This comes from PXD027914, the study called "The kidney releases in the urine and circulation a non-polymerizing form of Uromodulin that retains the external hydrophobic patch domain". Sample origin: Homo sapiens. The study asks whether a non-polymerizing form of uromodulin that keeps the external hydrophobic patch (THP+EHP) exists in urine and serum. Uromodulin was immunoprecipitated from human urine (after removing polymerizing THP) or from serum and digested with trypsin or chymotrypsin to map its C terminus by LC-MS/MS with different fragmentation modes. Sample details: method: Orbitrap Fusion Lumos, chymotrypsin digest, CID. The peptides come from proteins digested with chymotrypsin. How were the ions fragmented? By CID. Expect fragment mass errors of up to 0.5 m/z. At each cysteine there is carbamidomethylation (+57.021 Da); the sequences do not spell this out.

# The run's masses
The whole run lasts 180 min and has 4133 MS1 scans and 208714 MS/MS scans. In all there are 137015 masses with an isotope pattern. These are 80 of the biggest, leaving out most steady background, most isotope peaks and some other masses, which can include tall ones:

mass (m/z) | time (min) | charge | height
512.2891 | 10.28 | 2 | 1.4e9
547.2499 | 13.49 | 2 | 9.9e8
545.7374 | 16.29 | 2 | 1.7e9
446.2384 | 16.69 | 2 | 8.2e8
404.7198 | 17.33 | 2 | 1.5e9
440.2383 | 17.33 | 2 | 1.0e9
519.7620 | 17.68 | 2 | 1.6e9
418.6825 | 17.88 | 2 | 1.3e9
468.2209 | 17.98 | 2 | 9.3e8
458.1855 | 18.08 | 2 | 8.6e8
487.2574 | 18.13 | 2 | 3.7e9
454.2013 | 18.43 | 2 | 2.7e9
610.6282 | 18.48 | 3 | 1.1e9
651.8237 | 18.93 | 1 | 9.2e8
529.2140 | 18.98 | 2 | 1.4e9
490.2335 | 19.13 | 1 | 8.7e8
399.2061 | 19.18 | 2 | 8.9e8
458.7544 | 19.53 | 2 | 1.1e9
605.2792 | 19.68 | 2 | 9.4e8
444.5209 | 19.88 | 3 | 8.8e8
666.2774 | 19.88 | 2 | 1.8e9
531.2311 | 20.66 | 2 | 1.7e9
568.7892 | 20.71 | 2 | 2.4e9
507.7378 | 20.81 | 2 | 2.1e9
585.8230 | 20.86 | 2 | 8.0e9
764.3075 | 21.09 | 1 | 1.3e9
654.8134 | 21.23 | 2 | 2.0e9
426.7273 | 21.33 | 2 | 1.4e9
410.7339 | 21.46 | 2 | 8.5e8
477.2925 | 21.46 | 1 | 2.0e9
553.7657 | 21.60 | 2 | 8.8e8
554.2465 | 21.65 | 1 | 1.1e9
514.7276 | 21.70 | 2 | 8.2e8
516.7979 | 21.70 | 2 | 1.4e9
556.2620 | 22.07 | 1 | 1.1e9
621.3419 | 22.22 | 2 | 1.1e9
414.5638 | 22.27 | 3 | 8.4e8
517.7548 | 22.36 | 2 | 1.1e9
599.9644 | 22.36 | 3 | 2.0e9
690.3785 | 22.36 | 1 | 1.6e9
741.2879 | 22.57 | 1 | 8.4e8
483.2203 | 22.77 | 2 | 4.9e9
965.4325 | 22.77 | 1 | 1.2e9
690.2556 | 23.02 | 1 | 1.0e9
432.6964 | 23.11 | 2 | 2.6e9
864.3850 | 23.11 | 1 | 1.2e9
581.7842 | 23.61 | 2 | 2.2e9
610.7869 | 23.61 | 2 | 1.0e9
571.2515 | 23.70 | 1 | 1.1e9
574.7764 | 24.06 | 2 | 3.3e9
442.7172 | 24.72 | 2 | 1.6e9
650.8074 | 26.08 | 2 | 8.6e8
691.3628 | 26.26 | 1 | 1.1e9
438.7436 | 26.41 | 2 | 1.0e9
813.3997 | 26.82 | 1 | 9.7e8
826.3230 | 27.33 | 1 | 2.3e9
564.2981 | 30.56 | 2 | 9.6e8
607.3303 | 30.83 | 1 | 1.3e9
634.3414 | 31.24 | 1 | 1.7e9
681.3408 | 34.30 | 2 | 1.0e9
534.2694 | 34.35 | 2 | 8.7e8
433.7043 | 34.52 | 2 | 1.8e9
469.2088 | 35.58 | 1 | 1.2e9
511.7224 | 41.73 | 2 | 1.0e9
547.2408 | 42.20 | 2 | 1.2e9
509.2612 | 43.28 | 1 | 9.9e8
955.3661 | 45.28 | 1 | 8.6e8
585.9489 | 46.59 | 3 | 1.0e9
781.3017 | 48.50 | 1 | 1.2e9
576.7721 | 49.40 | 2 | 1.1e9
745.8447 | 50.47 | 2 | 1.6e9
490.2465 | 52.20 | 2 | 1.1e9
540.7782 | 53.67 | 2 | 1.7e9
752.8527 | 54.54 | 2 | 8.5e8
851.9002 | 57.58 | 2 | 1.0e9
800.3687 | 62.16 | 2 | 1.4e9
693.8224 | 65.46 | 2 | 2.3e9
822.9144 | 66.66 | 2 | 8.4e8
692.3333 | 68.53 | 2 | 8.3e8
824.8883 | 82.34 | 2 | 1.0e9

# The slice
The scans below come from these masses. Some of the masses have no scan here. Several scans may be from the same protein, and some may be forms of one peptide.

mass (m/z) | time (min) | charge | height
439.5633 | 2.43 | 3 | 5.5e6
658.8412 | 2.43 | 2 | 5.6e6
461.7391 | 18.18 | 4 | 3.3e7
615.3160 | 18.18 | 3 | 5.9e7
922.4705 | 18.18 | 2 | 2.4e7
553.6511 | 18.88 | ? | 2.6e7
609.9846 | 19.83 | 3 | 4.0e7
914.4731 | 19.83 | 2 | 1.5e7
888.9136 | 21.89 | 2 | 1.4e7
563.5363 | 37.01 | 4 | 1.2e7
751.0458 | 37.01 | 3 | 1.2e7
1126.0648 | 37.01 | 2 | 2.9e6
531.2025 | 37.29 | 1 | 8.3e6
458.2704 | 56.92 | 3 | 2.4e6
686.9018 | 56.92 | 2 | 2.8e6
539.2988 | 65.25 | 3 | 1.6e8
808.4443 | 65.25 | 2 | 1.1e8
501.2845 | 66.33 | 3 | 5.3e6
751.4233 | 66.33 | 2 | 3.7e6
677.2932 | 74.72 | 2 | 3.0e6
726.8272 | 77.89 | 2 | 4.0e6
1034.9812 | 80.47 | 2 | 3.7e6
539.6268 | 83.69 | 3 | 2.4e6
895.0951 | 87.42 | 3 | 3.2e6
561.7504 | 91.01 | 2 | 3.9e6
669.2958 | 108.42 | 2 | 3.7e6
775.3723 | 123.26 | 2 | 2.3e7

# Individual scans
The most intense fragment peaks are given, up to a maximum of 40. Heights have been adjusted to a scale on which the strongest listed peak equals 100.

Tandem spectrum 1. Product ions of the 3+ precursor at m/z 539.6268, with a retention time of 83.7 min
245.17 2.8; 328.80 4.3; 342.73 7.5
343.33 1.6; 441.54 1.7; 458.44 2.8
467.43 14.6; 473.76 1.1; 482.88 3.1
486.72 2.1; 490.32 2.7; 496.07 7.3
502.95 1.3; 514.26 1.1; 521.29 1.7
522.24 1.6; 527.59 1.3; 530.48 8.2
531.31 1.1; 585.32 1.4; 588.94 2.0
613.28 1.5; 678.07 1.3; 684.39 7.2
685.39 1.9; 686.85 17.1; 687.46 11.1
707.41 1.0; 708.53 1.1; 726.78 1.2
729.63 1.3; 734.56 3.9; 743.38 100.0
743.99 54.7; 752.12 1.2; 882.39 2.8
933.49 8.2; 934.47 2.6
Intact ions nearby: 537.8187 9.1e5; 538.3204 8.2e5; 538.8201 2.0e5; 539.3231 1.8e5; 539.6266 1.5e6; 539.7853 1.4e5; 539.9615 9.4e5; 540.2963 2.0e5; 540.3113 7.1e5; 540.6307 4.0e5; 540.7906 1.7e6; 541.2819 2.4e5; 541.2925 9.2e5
Hits:
1. N(deam)ELRVAPEEHPVLL	tentative, 60%
2. other	tentative, 40%
From: Actin, cytoplasmic 2 (ACTG1, P63261) (or a close relative), if the peptide is right
Marked peaks: b6^2 (342.73) | y8^2 (467.43) | b10^2 (588.94) | b6 (684.39) | b6 isotope (685.39) | b12^2 or y12^2 (686.85) | b13-18^2 (734.56) | b13^2 (743.38) | y8 (933.49) | y8 isotope (934.47)

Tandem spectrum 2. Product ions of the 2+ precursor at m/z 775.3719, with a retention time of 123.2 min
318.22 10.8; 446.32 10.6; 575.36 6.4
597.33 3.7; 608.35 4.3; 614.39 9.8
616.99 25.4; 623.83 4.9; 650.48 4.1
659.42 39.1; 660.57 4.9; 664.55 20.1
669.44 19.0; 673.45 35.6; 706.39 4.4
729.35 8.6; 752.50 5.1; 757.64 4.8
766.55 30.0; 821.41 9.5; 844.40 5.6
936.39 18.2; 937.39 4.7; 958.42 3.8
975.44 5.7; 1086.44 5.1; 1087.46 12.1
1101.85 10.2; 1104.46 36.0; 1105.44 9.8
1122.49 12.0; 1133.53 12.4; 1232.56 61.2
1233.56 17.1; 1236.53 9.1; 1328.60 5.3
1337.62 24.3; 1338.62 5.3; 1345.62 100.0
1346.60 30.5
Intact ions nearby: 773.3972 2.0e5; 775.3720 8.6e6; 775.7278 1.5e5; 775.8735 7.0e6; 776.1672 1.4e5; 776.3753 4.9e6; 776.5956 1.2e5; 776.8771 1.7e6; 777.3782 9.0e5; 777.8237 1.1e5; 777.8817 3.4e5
Hits:
1. IVTNWDDMEKIW	firm, 99%
From: Actin, cytoplasmic 2 (ACTG1, P63261) (or a close relative)
Marked peaks: y2 (318.22) | y3 (446.32) | y4 (575.36) | b5-17 (597.33) | b5 (614.39) | b10^2 (616.99) | y10^2 (669.44) | b11^2 (673.45) | y5 (706.39) | b6 (729.35) | p-18^2 (766.55) | y6 (821.41) | b7 (844.40) | y7 (936.39) | y7 isotope (937.39) | b8-17 (958.42) | b8 (975.44) | b9-18 (1086.44) | b9-17 (1087.46) | b9 (1104.46) | y8 (1122.49) | b10 (1232.56) | b10 isotope (1233.56) | y9 (1236.53) | b11-17 (1328.60) | y10 (1337.62) | y10 isotope (1338.62) | b11 (1345.62) | b11 isotope (1346.60)

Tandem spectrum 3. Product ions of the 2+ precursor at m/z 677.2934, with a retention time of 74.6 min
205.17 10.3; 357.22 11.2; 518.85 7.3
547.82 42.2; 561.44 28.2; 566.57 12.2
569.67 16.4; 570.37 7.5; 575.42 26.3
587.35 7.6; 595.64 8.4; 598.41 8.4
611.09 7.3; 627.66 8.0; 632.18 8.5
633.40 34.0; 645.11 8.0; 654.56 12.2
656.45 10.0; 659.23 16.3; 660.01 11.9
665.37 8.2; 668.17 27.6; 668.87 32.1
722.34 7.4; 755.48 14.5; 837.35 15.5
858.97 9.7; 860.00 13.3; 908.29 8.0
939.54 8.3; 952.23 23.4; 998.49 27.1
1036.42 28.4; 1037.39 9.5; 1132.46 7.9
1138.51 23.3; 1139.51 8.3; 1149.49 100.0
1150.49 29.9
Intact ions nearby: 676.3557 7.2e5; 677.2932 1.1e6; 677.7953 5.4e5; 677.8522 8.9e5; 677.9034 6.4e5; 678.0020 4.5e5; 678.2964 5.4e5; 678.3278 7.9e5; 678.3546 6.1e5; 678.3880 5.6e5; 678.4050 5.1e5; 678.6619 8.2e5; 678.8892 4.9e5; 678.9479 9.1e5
Relative to scan 2, the neutral mass is about 196.16 Da lighter. Recurring here: scan 2's y4. Shifted by that mass, divided by the ion's charge: scan 2's b9 to 908.29 (b7 here), b10 to 1036.42 (b8 here), b10^2 to 518.85 (b8^2 here), b11 to 1149.49 (b9 here).
Hits:
1. TNWDDM(ox)EKIW	firm, 99%
From: Actin, cytoplasmic 2 (ACTG1, P63261) (or a close relative)
Marked peaks: y1 (205.17) | b8^2 (518.85) | y8^2 (569.67) | y4 (575.42) | b5 (632.18) | p-18^2 (668.17) | y5 (722.34) | y6 (837.35) | b7 (908.29) | b8 (1036.42) | b8 isotope (1037.39) | b9-17 (1132.46) | y8 (1138.51) | y8 isotope (1139.51) | b9 (1149.49) | b9 isotope (1150.49)

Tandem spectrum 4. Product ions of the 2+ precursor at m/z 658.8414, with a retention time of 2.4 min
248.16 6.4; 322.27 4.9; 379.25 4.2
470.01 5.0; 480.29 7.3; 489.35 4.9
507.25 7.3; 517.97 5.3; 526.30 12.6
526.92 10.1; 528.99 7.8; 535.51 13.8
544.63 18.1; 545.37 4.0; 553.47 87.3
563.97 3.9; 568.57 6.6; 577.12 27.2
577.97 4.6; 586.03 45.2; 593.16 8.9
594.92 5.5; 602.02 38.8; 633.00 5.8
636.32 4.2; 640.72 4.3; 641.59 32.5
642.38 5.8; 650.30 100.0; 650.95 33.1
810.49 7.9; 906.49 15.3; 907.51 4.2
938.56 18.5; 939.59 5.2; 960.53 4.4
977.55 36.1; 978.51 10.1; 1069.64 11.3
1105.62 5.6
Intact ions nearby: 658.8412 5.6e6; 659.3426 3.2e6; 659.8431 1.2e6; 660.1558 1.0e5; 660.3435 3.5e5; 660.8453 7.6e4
Hits:
1. NPKANREKMTQ	firm, 99%
From: Actin, cytoplasmic 2 (ACTG1, P63261) (or a close relative)
Marked peaks: y2 (248.16) | b3-18 (322.27) | y3 (379.25) | y8-18^2 (480.29) | y4 (507.25) | b9-18^2 (526.30) | b9^2 (535.51) | y9^2 (553.47) | b10^2 (586.03) | y10^2 (602.02) | y5 (636.32) | p-18^2 (650.30) | b7 (810.49) | y7 (906.49) | y7 isotope (907.51) | b8 (938.56) | b8 isotope (939.59) | y8-17 (960.53) | y8 (977.55) | y8 isotope (978.51) | b9 (1069.64) | y9 (1105.62)

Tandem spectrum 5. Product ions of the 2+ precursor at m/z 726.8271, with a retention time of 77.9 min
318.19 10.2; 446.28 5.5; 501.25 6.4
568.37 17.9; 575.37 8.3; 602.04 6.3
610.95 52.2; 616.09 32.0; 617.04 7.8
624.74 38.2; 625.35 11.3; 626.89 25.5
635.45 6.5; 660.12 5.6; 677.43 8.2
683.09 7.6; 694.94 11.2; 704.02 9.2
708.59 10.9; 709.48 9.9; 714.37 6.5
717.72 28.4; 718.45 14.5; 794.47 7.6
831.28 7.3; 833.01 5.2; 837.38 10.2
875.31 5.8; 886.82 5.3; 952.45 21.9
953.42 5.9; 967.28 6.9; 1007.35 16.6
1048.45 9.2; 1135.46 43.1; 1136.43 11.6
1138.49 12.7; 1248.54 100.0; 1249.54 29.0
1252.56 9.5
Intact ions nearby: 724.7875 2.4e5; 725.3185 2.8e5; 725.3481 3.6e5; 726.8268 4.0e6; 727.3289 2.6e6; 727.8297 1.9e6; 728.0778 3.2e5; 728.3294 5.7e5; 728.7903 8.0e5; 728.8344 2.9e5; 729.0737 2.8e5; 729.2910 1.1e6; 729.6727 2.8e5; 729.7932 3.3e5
Relative to scan 3, the neutral mass is about 99.07 Da heavier. Recurring here: scan 3's y4, y6 and y8. Moved by the same mass, divided by the ion's charge: that scan's b7 to 1007.35 (b8 here), b8 to 1135.46 (b9 here), b8^2 to 568.37 (b9^2 here), b9 to 1248.54 (b10 here).
Hits:
1. VTNWDDM(ox)EKIW	firm, 99%
From: Actin, cytoplasmic 2 (ACTG1, P63261) (or a close relative)
Marked peaks: y2 (318.19) | y3 (446.28) | b4 (501.25) | b9^2 (568.37) | y4 (575.37) | b5 or b10-18^2 (616.09) | b10^2 (624.74) | y9^2 (626.89) | y10^2 (677.43) | b6-17 (714.37) | p-18^2 (717.72) | y6 (837.38) | y7 (952.45) | y7 isotope (953.42) | b8 (1007.35) | b9 (1135.46) | b9 isotope (1136.43) | y8 (1138.49) | b10 (1248.54) | b10 isotope (1249.54) | y9 (1252.56)

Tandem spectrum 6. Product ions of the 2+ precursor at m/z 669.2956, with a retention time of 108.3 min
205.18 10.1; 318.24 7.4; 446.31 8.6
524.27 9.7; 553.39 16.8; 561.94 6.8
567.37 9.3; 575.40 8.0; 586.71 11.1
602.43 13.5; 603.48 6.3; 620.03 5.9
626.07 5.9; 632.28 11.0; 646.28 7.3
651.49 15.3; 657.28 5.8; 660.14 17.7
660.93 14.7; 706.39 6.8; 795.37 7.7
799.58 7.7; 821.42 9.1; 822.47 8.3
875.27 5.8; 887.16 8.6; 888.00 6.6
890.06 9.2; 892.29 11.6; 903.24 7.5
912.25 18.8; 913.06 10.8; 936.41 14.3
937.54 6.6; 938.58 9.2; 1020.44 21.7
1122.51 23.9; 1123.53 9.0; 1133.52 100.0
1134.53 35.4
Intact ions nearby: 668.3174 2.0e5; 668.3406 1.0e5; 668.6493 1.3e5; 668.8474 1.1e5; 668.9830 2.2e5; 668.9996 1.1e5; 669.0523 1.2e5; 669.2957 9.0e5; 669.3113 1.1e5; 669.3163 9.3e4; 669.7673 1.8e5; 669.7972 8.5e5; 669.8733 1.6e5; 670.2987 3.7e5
Compared with scan 3, the neutral mass is about 16.00 Da lighter. Shared peaks include that scan's b5, y1 and y4. Moved by the same mass: scan 3's b7 to 892.29, b8 to 1020.44, b9 to 1133.52, y5 to 706.39, y6 to 821.42.
Hits:
1. TNWDDMEKIW	firm, 99%
From: Actin, cytoplasmic 2 (ACTG1, P63261) (or a close relative)
Marked peaks: y1 (205.18) | y2 (318.24) | y3 (446.31) | y8^2 (561.94) | b9^2 (567.37) | y4 (575.40) | b5 (632.28) | p-18^2 (660.14) | y5 (706.39) | y6 (821.42) | b7-17 (875.27) | b7 (892.29) | y7 (936.41) | y7 isotope (937.54) | b8 (1020.44) | y8 (1122.51) | y8 isotope (1123.53) | b9 (1133.52) | b9 isotope (1134.53)

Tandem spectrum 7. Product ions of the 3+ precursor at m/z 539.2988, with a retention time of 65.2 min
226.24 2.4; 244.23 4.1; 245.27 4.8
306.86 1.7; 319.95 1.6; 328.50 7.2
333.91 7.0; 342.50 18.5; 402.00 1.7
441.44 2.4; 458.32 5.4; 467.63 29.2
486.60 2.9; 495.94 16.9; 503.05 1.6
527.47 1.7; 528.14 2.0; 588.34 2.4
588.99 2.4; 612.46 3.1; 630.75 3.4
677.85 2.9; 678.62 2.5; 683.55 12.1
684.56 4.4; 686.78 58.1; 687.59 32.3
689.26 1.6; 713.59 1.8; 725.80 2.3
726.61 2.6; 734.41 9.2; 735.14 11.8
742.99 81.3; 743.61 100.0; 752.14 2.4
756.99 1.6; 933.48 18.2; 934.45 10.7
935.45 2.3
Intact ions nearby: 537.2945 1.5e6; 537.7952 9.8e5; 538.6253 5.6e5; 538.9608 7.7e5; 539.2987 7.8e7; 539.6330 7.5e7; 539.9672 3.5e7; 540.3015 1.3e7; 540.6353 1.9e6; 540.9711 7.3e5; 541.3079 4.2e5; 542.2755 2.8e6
Hits:
1. NELRVAPEEHPVLL	firm, 98%
From: Actin, cytoplasmic 2 (ACTG1, P63261) (or a close relative)
Marked peaks: b2-18 (226.24) | b2 (244.23) | y2 (245.27) | b6^2 (342.50) | y4 (441.44) | y8^2 (467.63) | b10^2 (588.34) | b5 (612.46) | y11^2 (630.75) | b6 (683.55) | b6 isotope (684.56) | b12^2 or y12^2 (686.78) | b13^2 (742.99) | y8 (933.48) | y8 isotope (934.45)

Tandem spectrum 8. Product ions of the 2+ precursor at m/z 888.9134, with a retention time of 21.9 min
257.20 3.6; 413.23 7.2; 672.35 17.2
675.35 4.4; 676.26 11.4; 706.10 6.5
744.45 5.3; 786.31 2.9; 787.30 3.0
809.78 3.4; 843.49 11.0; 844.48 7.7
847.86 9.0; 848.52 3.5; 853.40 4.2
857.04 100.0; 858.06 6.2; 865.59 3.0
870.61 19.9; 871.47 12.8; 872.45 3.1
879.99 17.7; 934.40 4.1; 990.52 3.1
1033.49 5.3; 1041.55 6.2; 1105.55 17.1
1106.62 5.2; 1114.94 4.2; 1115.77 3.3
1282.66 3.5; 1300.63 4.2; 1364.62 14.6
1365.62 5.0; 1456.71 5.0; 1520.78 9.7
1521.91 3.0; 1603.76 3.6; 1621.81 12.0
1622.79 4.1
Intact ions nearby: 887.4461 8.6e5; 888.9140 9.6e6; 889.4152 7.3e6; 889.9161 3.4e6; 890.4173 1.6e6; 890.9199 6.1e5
Hits:
1. ASGRTTGIVM(ox)DSGDGVTH	firm, 99%
From: Actin, cytoplasmic 2 (ACTG1, P63261) (or a close relative)
Marked peaks: y2 (257.20) | y4 (413.23) | y7 (672.35) | b8 (744.45) | y8 (787.30) | b9 (843.49) | b9 isotope (844.48) | y17^2 (853.40) | p-18^2 (879.99) | y9 (934.40) | b10 (990.52) | y10 (1033.49) | b11 (1105.55) | b11 isotope (1106.62) | b14 (1364.62) | b14 isotope (1365.62) | b16 (1520.78) | b16 isotope (1521.91) | b17-18 (1603.76) | b17 (1621.81) | b17 isotope (1622.79)

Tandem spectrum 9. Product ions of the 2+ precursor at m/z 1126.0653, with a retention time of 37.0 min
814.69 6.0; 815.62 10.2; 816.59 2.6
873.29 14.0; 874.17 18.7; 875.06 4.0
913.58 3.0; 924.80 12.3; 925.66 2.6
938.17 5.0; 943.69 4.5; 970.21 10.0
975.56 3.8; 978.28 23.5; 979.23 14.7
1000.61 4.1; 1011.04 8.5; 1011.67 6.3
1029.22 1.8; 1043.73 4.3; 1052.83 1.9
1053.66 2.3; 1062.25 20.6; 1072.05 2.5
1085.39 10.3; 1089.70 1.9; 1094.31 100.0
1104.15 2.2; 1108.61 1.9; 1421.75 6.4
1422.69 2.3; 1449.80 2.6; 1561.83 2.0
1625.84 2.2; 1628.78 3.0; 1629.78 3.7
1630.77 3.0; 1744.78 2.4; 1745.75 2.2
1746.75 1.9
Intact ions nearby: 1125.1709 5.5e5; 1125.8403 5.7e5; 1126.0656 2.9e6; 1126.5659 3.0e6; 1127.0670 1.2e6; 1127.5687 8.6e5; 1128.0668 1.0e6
Hits:
1. TEAPLNPKANREKM(ox)TQIM(ox)F	good, 90%
From: Actin, cytoplasmic 2 (ACTG1, P63261) (or a close relative)
Marked peaks: b17^2 (970.21) | y16^2 (975.56) | y17^2 (1011.04) | a13 (1421.75) | b13 (1449.80) | y13 (1625.84)

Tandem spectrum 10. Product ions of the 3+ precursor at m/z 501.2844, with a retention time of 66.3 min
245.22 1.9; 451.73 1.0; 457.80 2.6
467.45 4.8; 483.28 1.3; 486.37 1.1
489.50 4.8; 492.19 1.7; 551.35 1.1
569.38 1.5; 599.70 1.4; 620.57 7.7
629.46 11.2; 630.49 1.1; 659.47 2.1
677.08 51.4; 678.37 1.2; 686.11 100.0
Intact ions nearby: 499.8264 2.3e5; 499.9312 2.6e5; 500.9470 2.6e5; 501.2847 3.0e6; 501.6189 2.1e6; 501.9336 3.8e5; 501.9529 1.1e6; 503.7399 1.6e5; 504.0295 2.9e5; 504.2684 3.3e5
Hits:
1. ELRVAPEEHPVLL	good, 90%
From: Actin, cytoplasmic 2 (ACTG1, P63261) (or a close relative)
Marked peaks: b12^3 (457.80) | y8^2 (467.45) | b11-18^2 (620.57) | b11^2 (629.46) | b12-18^2 (677.08) | b12^2 (686.11)

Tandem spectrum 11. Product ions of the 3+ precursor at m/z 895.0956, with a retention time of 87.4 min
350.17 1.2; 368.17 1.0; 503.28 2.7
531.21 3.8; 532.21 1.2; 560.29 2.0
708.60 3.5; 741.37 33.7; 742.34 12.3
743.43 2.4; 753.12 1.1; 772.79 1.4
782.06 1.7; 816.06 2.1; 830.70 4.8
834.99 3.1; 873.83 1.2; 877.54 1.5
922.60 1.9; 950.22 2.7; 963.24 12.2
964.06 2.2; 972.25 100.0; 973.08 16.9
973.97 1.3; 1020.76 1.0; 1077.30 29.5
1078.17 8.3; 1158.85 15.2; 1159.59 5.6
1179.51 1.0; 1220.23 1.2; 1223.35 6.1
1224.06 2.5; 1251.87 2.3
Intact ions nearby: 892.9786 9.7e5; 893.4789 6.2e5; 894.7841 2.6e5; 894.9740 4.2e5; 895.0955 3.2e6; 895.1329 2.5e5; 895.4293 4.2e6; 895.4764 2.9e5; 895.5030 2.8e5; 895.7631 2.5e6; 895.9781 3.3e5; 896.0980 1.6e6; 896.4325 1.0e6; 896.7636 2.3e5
Hits:
1. ASGRTTGIVMDSGDGVTHTVPIYEGY	good, 90%
From: Actin, cytoplasmic 2 (ACTG1, P63261) (or a close relative)
Marked peaks: y4 (531.21) | y4 isotope (532.21) | y6 (741.37) | y6 isotope (742.34) | b24^3 (816.06) | b25^3 (834.99) | b20-18^2 (963.24) | b20^2 (972.25) | b22^2 (1077.30) | b23^2 (1158.85) | b12-17 (1159.59) | b24^2 (1223.35) | b25^2 (1251.87)

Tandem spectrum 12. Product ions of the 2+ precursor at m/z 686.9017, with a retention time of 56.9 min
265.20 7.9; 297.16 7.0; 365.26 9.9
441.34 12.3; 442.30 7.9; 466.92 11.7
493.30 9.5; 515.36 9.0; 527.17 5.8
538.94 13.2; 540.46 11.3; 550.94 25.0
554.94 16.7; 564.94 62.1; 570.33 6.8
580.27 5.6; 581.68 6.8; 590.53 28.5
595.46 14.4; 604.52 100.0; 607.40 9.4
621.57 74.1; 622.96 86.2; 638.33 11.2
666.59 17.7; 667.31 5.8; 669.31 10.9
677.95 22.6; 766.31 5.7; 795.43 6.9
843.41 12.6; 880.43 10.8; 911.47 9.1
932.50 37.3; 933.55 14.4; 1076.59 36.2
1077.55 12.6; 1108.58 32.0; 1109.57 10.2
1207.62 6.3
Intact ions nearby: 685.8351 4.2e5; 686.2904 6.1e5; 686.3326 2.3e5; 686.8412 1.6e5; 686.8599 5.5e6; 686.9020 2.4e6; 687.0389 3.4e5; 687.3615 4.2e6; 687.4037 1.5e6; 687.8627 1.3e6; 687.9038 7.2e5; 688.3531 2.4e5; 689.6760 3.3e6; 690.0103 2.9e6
Hits:
1. LRVAPEEHPVLL	firm, 99%
From: Actin, cytoplasmic 2 (ACTG1, P63261) (or a close relative)
Marked peaks: y4 (441.34) | b8^2 (466.92) | b9^2 (515.36) | b10^2 (564.94) | b11^2 or y11-18^2 (621.57) | a6 (638.33) | b6 (666.59) | p-18^2 (677.95) | b7 (795.43) | b8 (932.50)

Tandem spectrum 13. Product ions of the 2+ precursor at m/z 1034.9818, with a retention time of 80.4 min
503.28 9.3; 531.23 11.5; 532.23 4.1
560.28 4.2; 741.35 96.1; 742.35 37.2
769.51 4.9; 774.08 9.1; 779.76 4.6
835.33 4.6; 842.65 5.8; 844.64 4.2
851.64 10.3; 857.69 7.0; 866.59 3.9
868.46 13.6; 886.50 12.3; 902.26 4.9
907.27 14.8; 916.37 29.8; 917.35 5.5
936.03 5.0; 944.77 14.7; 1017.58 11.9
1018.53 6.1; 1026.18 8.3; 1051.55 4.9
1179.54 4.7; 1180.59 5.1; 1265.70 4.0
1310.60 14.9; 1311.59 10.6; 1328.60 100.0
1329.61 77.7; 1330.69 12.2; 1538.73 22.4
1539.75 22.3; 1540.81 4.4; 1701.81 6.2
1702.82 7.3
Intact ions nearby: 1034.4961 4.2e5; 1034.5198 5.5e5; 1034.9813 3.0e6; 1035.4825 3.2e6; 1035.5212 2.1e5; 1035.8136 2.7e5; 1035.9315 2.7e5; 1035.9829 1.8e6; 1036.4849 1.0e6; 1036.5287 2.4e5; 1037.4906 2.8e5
Compared with scan 11, this peptide measures about 614.32 Da lighter. Recurring here: scan 11's y4 and y6. Shifted by that mass, divided by the ion's charge: scan 11's b23^2 to 851.64 (b16^2 here), b25^2 to 944.77 (b18^2 here).
Hits:
1. IVM(ox)DSGDGVTHTVPIYEGY	good, 90%
From: Actin, cytoplasmic 2 (ACTG1, P63261) (or a close relative)
Marked peaks: y4 (531.23) | y4 isotope (532.23) | y6 (741.35) | y6 isotope (742.35) | b16^2 (851.64) | b18^2 (944.77) | p-18^2 (1026.18) | y10 (1179.54) | b13-18 (1310.60) | b13-18 isotope (1311.59) | b13 (1328.60) | b13 isotope (1329.61) | b15 (1538.73) | b15 isotope (1539.75) | b16 (1701.81) | b16 isotope (1702.82)

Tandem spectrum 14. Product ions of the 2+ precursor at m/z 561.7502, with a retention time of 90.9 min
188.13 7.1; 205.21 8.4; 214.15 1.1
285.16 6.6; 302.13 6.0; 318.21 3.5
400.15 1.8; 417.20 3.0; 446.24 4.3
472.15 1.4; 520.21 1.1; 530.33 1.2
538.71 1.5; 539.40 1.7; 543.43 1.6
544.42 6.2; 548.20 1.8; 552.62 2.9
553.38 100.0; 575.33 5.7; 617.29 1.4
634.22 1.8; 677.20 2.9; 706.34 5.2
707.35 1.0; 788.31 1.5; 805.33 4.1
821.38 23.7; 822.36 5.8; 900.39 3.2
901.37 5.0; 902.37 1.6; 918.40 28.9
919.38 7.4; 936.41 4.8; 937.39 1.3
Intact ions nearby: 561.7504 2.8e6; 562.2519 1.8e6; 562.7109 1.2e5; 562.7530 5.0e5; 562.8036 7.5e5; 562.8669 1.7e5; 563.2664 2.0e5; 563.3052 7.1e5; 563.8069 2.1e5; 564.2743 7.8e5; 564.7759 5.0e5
Against scan 6, this peptide measures about 215.09 Da lighter. Recurring here: that scan's y1, y2, y3, y4, y5, y6 and y7. Moved by the same mass: that scan's b5 to 417.20 (b3 here), b7 to 677.20 (b5 here), b8 to 805.33 (b6 here), b9 to 918.40 (b7 here).
Hits:
1. WDDMEKIW	firm, 99%
From: Actin, cytoplasmic 2 (ACTG1, P63261) (or a close relative)
Marked peaks: y1-17 (188.13) | y1 (205.21) | b2 (302.13) | y2 (318.21) | b3 (417.20) | y3 (446.24) | b4 (548.20) | y4 (575.33) | b5 (677.20) | y5 (706.34) | y5 isotope (707.35) | b6 (805.33) | y6 (821.38) | y6 isotope (822.36) | b7-18 (900.39) | b7-17 (901.37) | b7-17 isotope (902.37) | b7 (918.40) | y7 (936.41) | y7 isotope (937.39)

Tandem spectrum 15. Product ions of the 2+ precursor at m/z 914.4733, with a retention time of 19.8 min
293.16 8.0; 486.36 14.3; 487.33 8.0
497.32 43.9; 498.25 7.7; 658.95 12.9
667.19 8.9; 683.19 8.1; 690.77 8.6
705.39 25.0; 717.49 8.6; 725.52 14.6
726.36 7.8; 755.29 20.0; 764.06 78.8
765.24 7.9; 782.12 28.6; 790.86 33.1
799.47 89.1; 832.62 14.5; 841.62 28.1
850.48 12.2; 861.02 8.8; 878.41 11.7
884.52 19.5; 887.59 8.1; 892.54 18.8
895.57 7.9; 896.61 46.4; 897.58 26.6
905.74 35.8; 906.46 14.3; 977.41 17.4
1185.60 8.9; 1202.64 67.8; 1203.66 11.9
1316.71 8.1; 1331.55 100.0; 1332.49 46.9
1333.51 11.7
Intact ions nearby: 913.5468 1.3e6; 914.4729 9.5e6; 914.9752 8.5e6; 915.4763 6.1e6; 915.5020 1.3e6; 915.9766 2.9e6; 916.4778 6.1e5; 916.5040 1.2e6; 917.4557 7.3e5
Compared with scan 4, the neutral mass is about 511.26 Da heavier. The peaks in common include that scan's y7 and y8. Moved by the same mass, divided by the ion's charge: that scan's b10^2 to 841.62 (b15^2 here).
Hits:
1. TEAPLNPKANREKMTQ	firm, 99%
From: Actin, cytoplasmic 2 (ACTG1, P63261) (or a close relative)
Marked peaks: y11^2 (658.95) | b7-18 (705.39) | b13^2 (725.52) | y13^2 (764.06) | y14^2 (799.47) | b15^2 (841.62) | p-18^2 (905.74) | y7 (906.46) | y8 (977.41) | y10-17 (1185.60) | y10 (1202.64) | y10 isotope (1203.66) | y11 (1316.71)

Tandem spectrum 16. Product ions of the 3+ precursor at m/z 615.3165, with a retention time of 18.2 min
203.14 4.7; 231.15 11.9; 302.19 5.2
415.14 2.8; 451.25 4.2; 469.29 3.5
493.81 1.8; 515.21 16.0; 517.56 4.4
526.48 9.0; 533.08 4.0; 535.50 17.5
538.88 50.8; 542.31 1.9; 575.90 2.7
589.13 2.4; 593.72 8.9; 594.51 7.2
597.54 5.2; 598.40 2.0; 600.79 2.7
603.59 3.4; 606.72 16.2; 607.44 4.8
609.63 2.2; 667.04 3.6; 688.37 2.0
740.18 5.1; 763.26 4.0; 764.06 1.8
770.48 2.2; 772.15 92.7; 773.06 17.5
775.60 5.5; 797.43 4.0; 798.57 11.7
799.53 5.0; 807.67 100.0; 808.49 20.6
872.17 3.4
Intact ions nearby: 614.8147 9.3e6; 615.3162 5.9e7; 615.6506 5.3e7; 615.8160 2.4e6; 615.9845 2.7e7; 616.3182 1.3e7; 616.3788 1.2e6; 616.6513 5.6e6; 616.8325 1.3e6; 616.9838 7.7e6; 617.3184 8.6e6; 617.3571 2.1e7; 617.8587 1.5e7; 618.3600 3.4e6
Against scan 15, this peptide measures about 16.00 Da heavier. Shifted by that mass, divided by the ion's charge: that scan's y11^2 to 667.04, y13^2 to 772.15, y14^2 to 807.67.
Hits:
1. TEAPLNPKANREKM(ox)TQ	good, 90%
From: Actin, cytoplasmic 2 (ACTG1, P63261) (or a close relative)
Marked peaks: a2 (203.14) | b2 (231.15) | b3 (302.19) | y13^3 (515.21) | y14^3 (538.88) | y11^2 (667.04) | y13^2 (772.15) | y14-18^2 (798.57) | y14^2 (807.67) | y15^2 (872.17)

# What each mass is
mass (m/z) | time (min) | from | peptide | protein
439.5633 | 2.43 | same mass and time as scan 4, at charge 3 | NPKANREKMTQ | ACTG1 (or a close relative)
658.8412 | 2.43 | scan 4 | NPKANREKMTQ | ACTG1 (or a close relative)
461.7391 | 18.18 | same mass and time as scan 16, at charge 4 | TEAPLNPKANREKM(ox)TQ | ACTG1 (or a close relative)
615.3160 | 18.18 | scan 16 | TEAPLNPKANREKM(ox)TQ | ACTG1 (or a close relative)
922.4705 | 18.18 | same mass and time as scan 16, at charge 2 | TEAPLNPKANREKM(ox)TQ | ACTG1 (or a close relative)
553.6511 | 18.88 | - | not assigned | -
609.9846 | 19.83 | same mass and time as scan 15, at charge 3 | TEAPLNPKANREKMTQ | ACTG1 (or a close relative)
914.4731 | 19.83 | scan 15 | TEAPLNPKANREKMTQ | ACTG1 (or a close relative)
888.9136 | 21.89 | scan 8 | ASGRTTGIVM(ox)DSGDGVTH | ACTG1 (or a close relative)
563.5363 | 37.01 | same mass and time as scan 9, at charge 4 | TEAPLNPKANREKM(ox)TQIM(ox)F | ACTG1 (or a close relative)
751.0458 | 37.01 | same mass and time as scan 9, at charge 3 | TEAPLNPKANREKM(ox)TQIM(ox)F | ACTG1 (or a close relative)
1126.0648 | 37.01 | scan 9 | TEAPLNPKANREKM(ox)TQIM(ox)F | ACTG1 (or a close relative)
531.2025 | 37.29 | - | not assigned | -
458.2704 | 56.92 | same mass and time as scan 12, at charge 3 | LRVAPEEHPVLL | ACTG1 (or a close relative)
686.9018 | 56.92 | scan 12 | LRVAPEEHPVLL | ACTG1 (or a close relative)
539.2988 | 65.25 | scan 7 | NELRVAPEEHPVLL | ACTG1 (or a close relative)
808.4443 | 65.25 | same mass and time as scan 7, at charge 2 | NELRVAPEEHPVLL | ACTG1 (or a close relative)
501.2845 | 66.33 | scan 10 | ELRVAPEEHPVLL | ACTG1 (or a close relative)
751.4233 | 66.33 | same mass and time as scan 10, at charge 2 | ELRVAPEEHPVLL | ACTG1 (or a close relative)
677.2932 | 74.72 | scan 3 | TNWDDM(ox)EKIW | ACTG1 (or a close relative)
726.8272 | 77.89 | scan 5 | VTNWDDM(ox)EKIW | ACTG1 (or a close relative)
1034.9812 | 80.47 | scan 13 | IVM(ox)DSGDGVTHTVPIYEGY | ACTG1 (or a close relative)
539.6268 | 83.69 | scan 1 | N(deam)ELRVAPEEHPVLL (uncertain) | ACTG1 (or a close relative), if the peptide is right
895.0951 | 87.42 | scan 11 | ASGRTTGIVMDSGDGVTHTVPIYEGY | ACTG1 (or a close relative)
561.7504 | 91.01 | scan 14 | WDDMEKIW | ACTG1 (or a close relative)
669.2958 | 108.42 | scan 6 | TNWDDMEKIW | ACTG1 (or a close relative)
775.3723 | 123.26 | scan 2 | IVTNWDDMEKIW | ACTG1 (or a close relative)

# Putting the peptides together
- Scans 2, 3, 4, 5, 6, 7, 8, 9, 10, 11, 12, 13, 14, 15 and 16: 13 peptides of Actin, cytoplasmic 2 (ACTG1, P63261). These scans cover residues 75-86, 92-124 and 144-169 of its 375 residues. Each could also come from a close relative. Scan 1 may belong here too.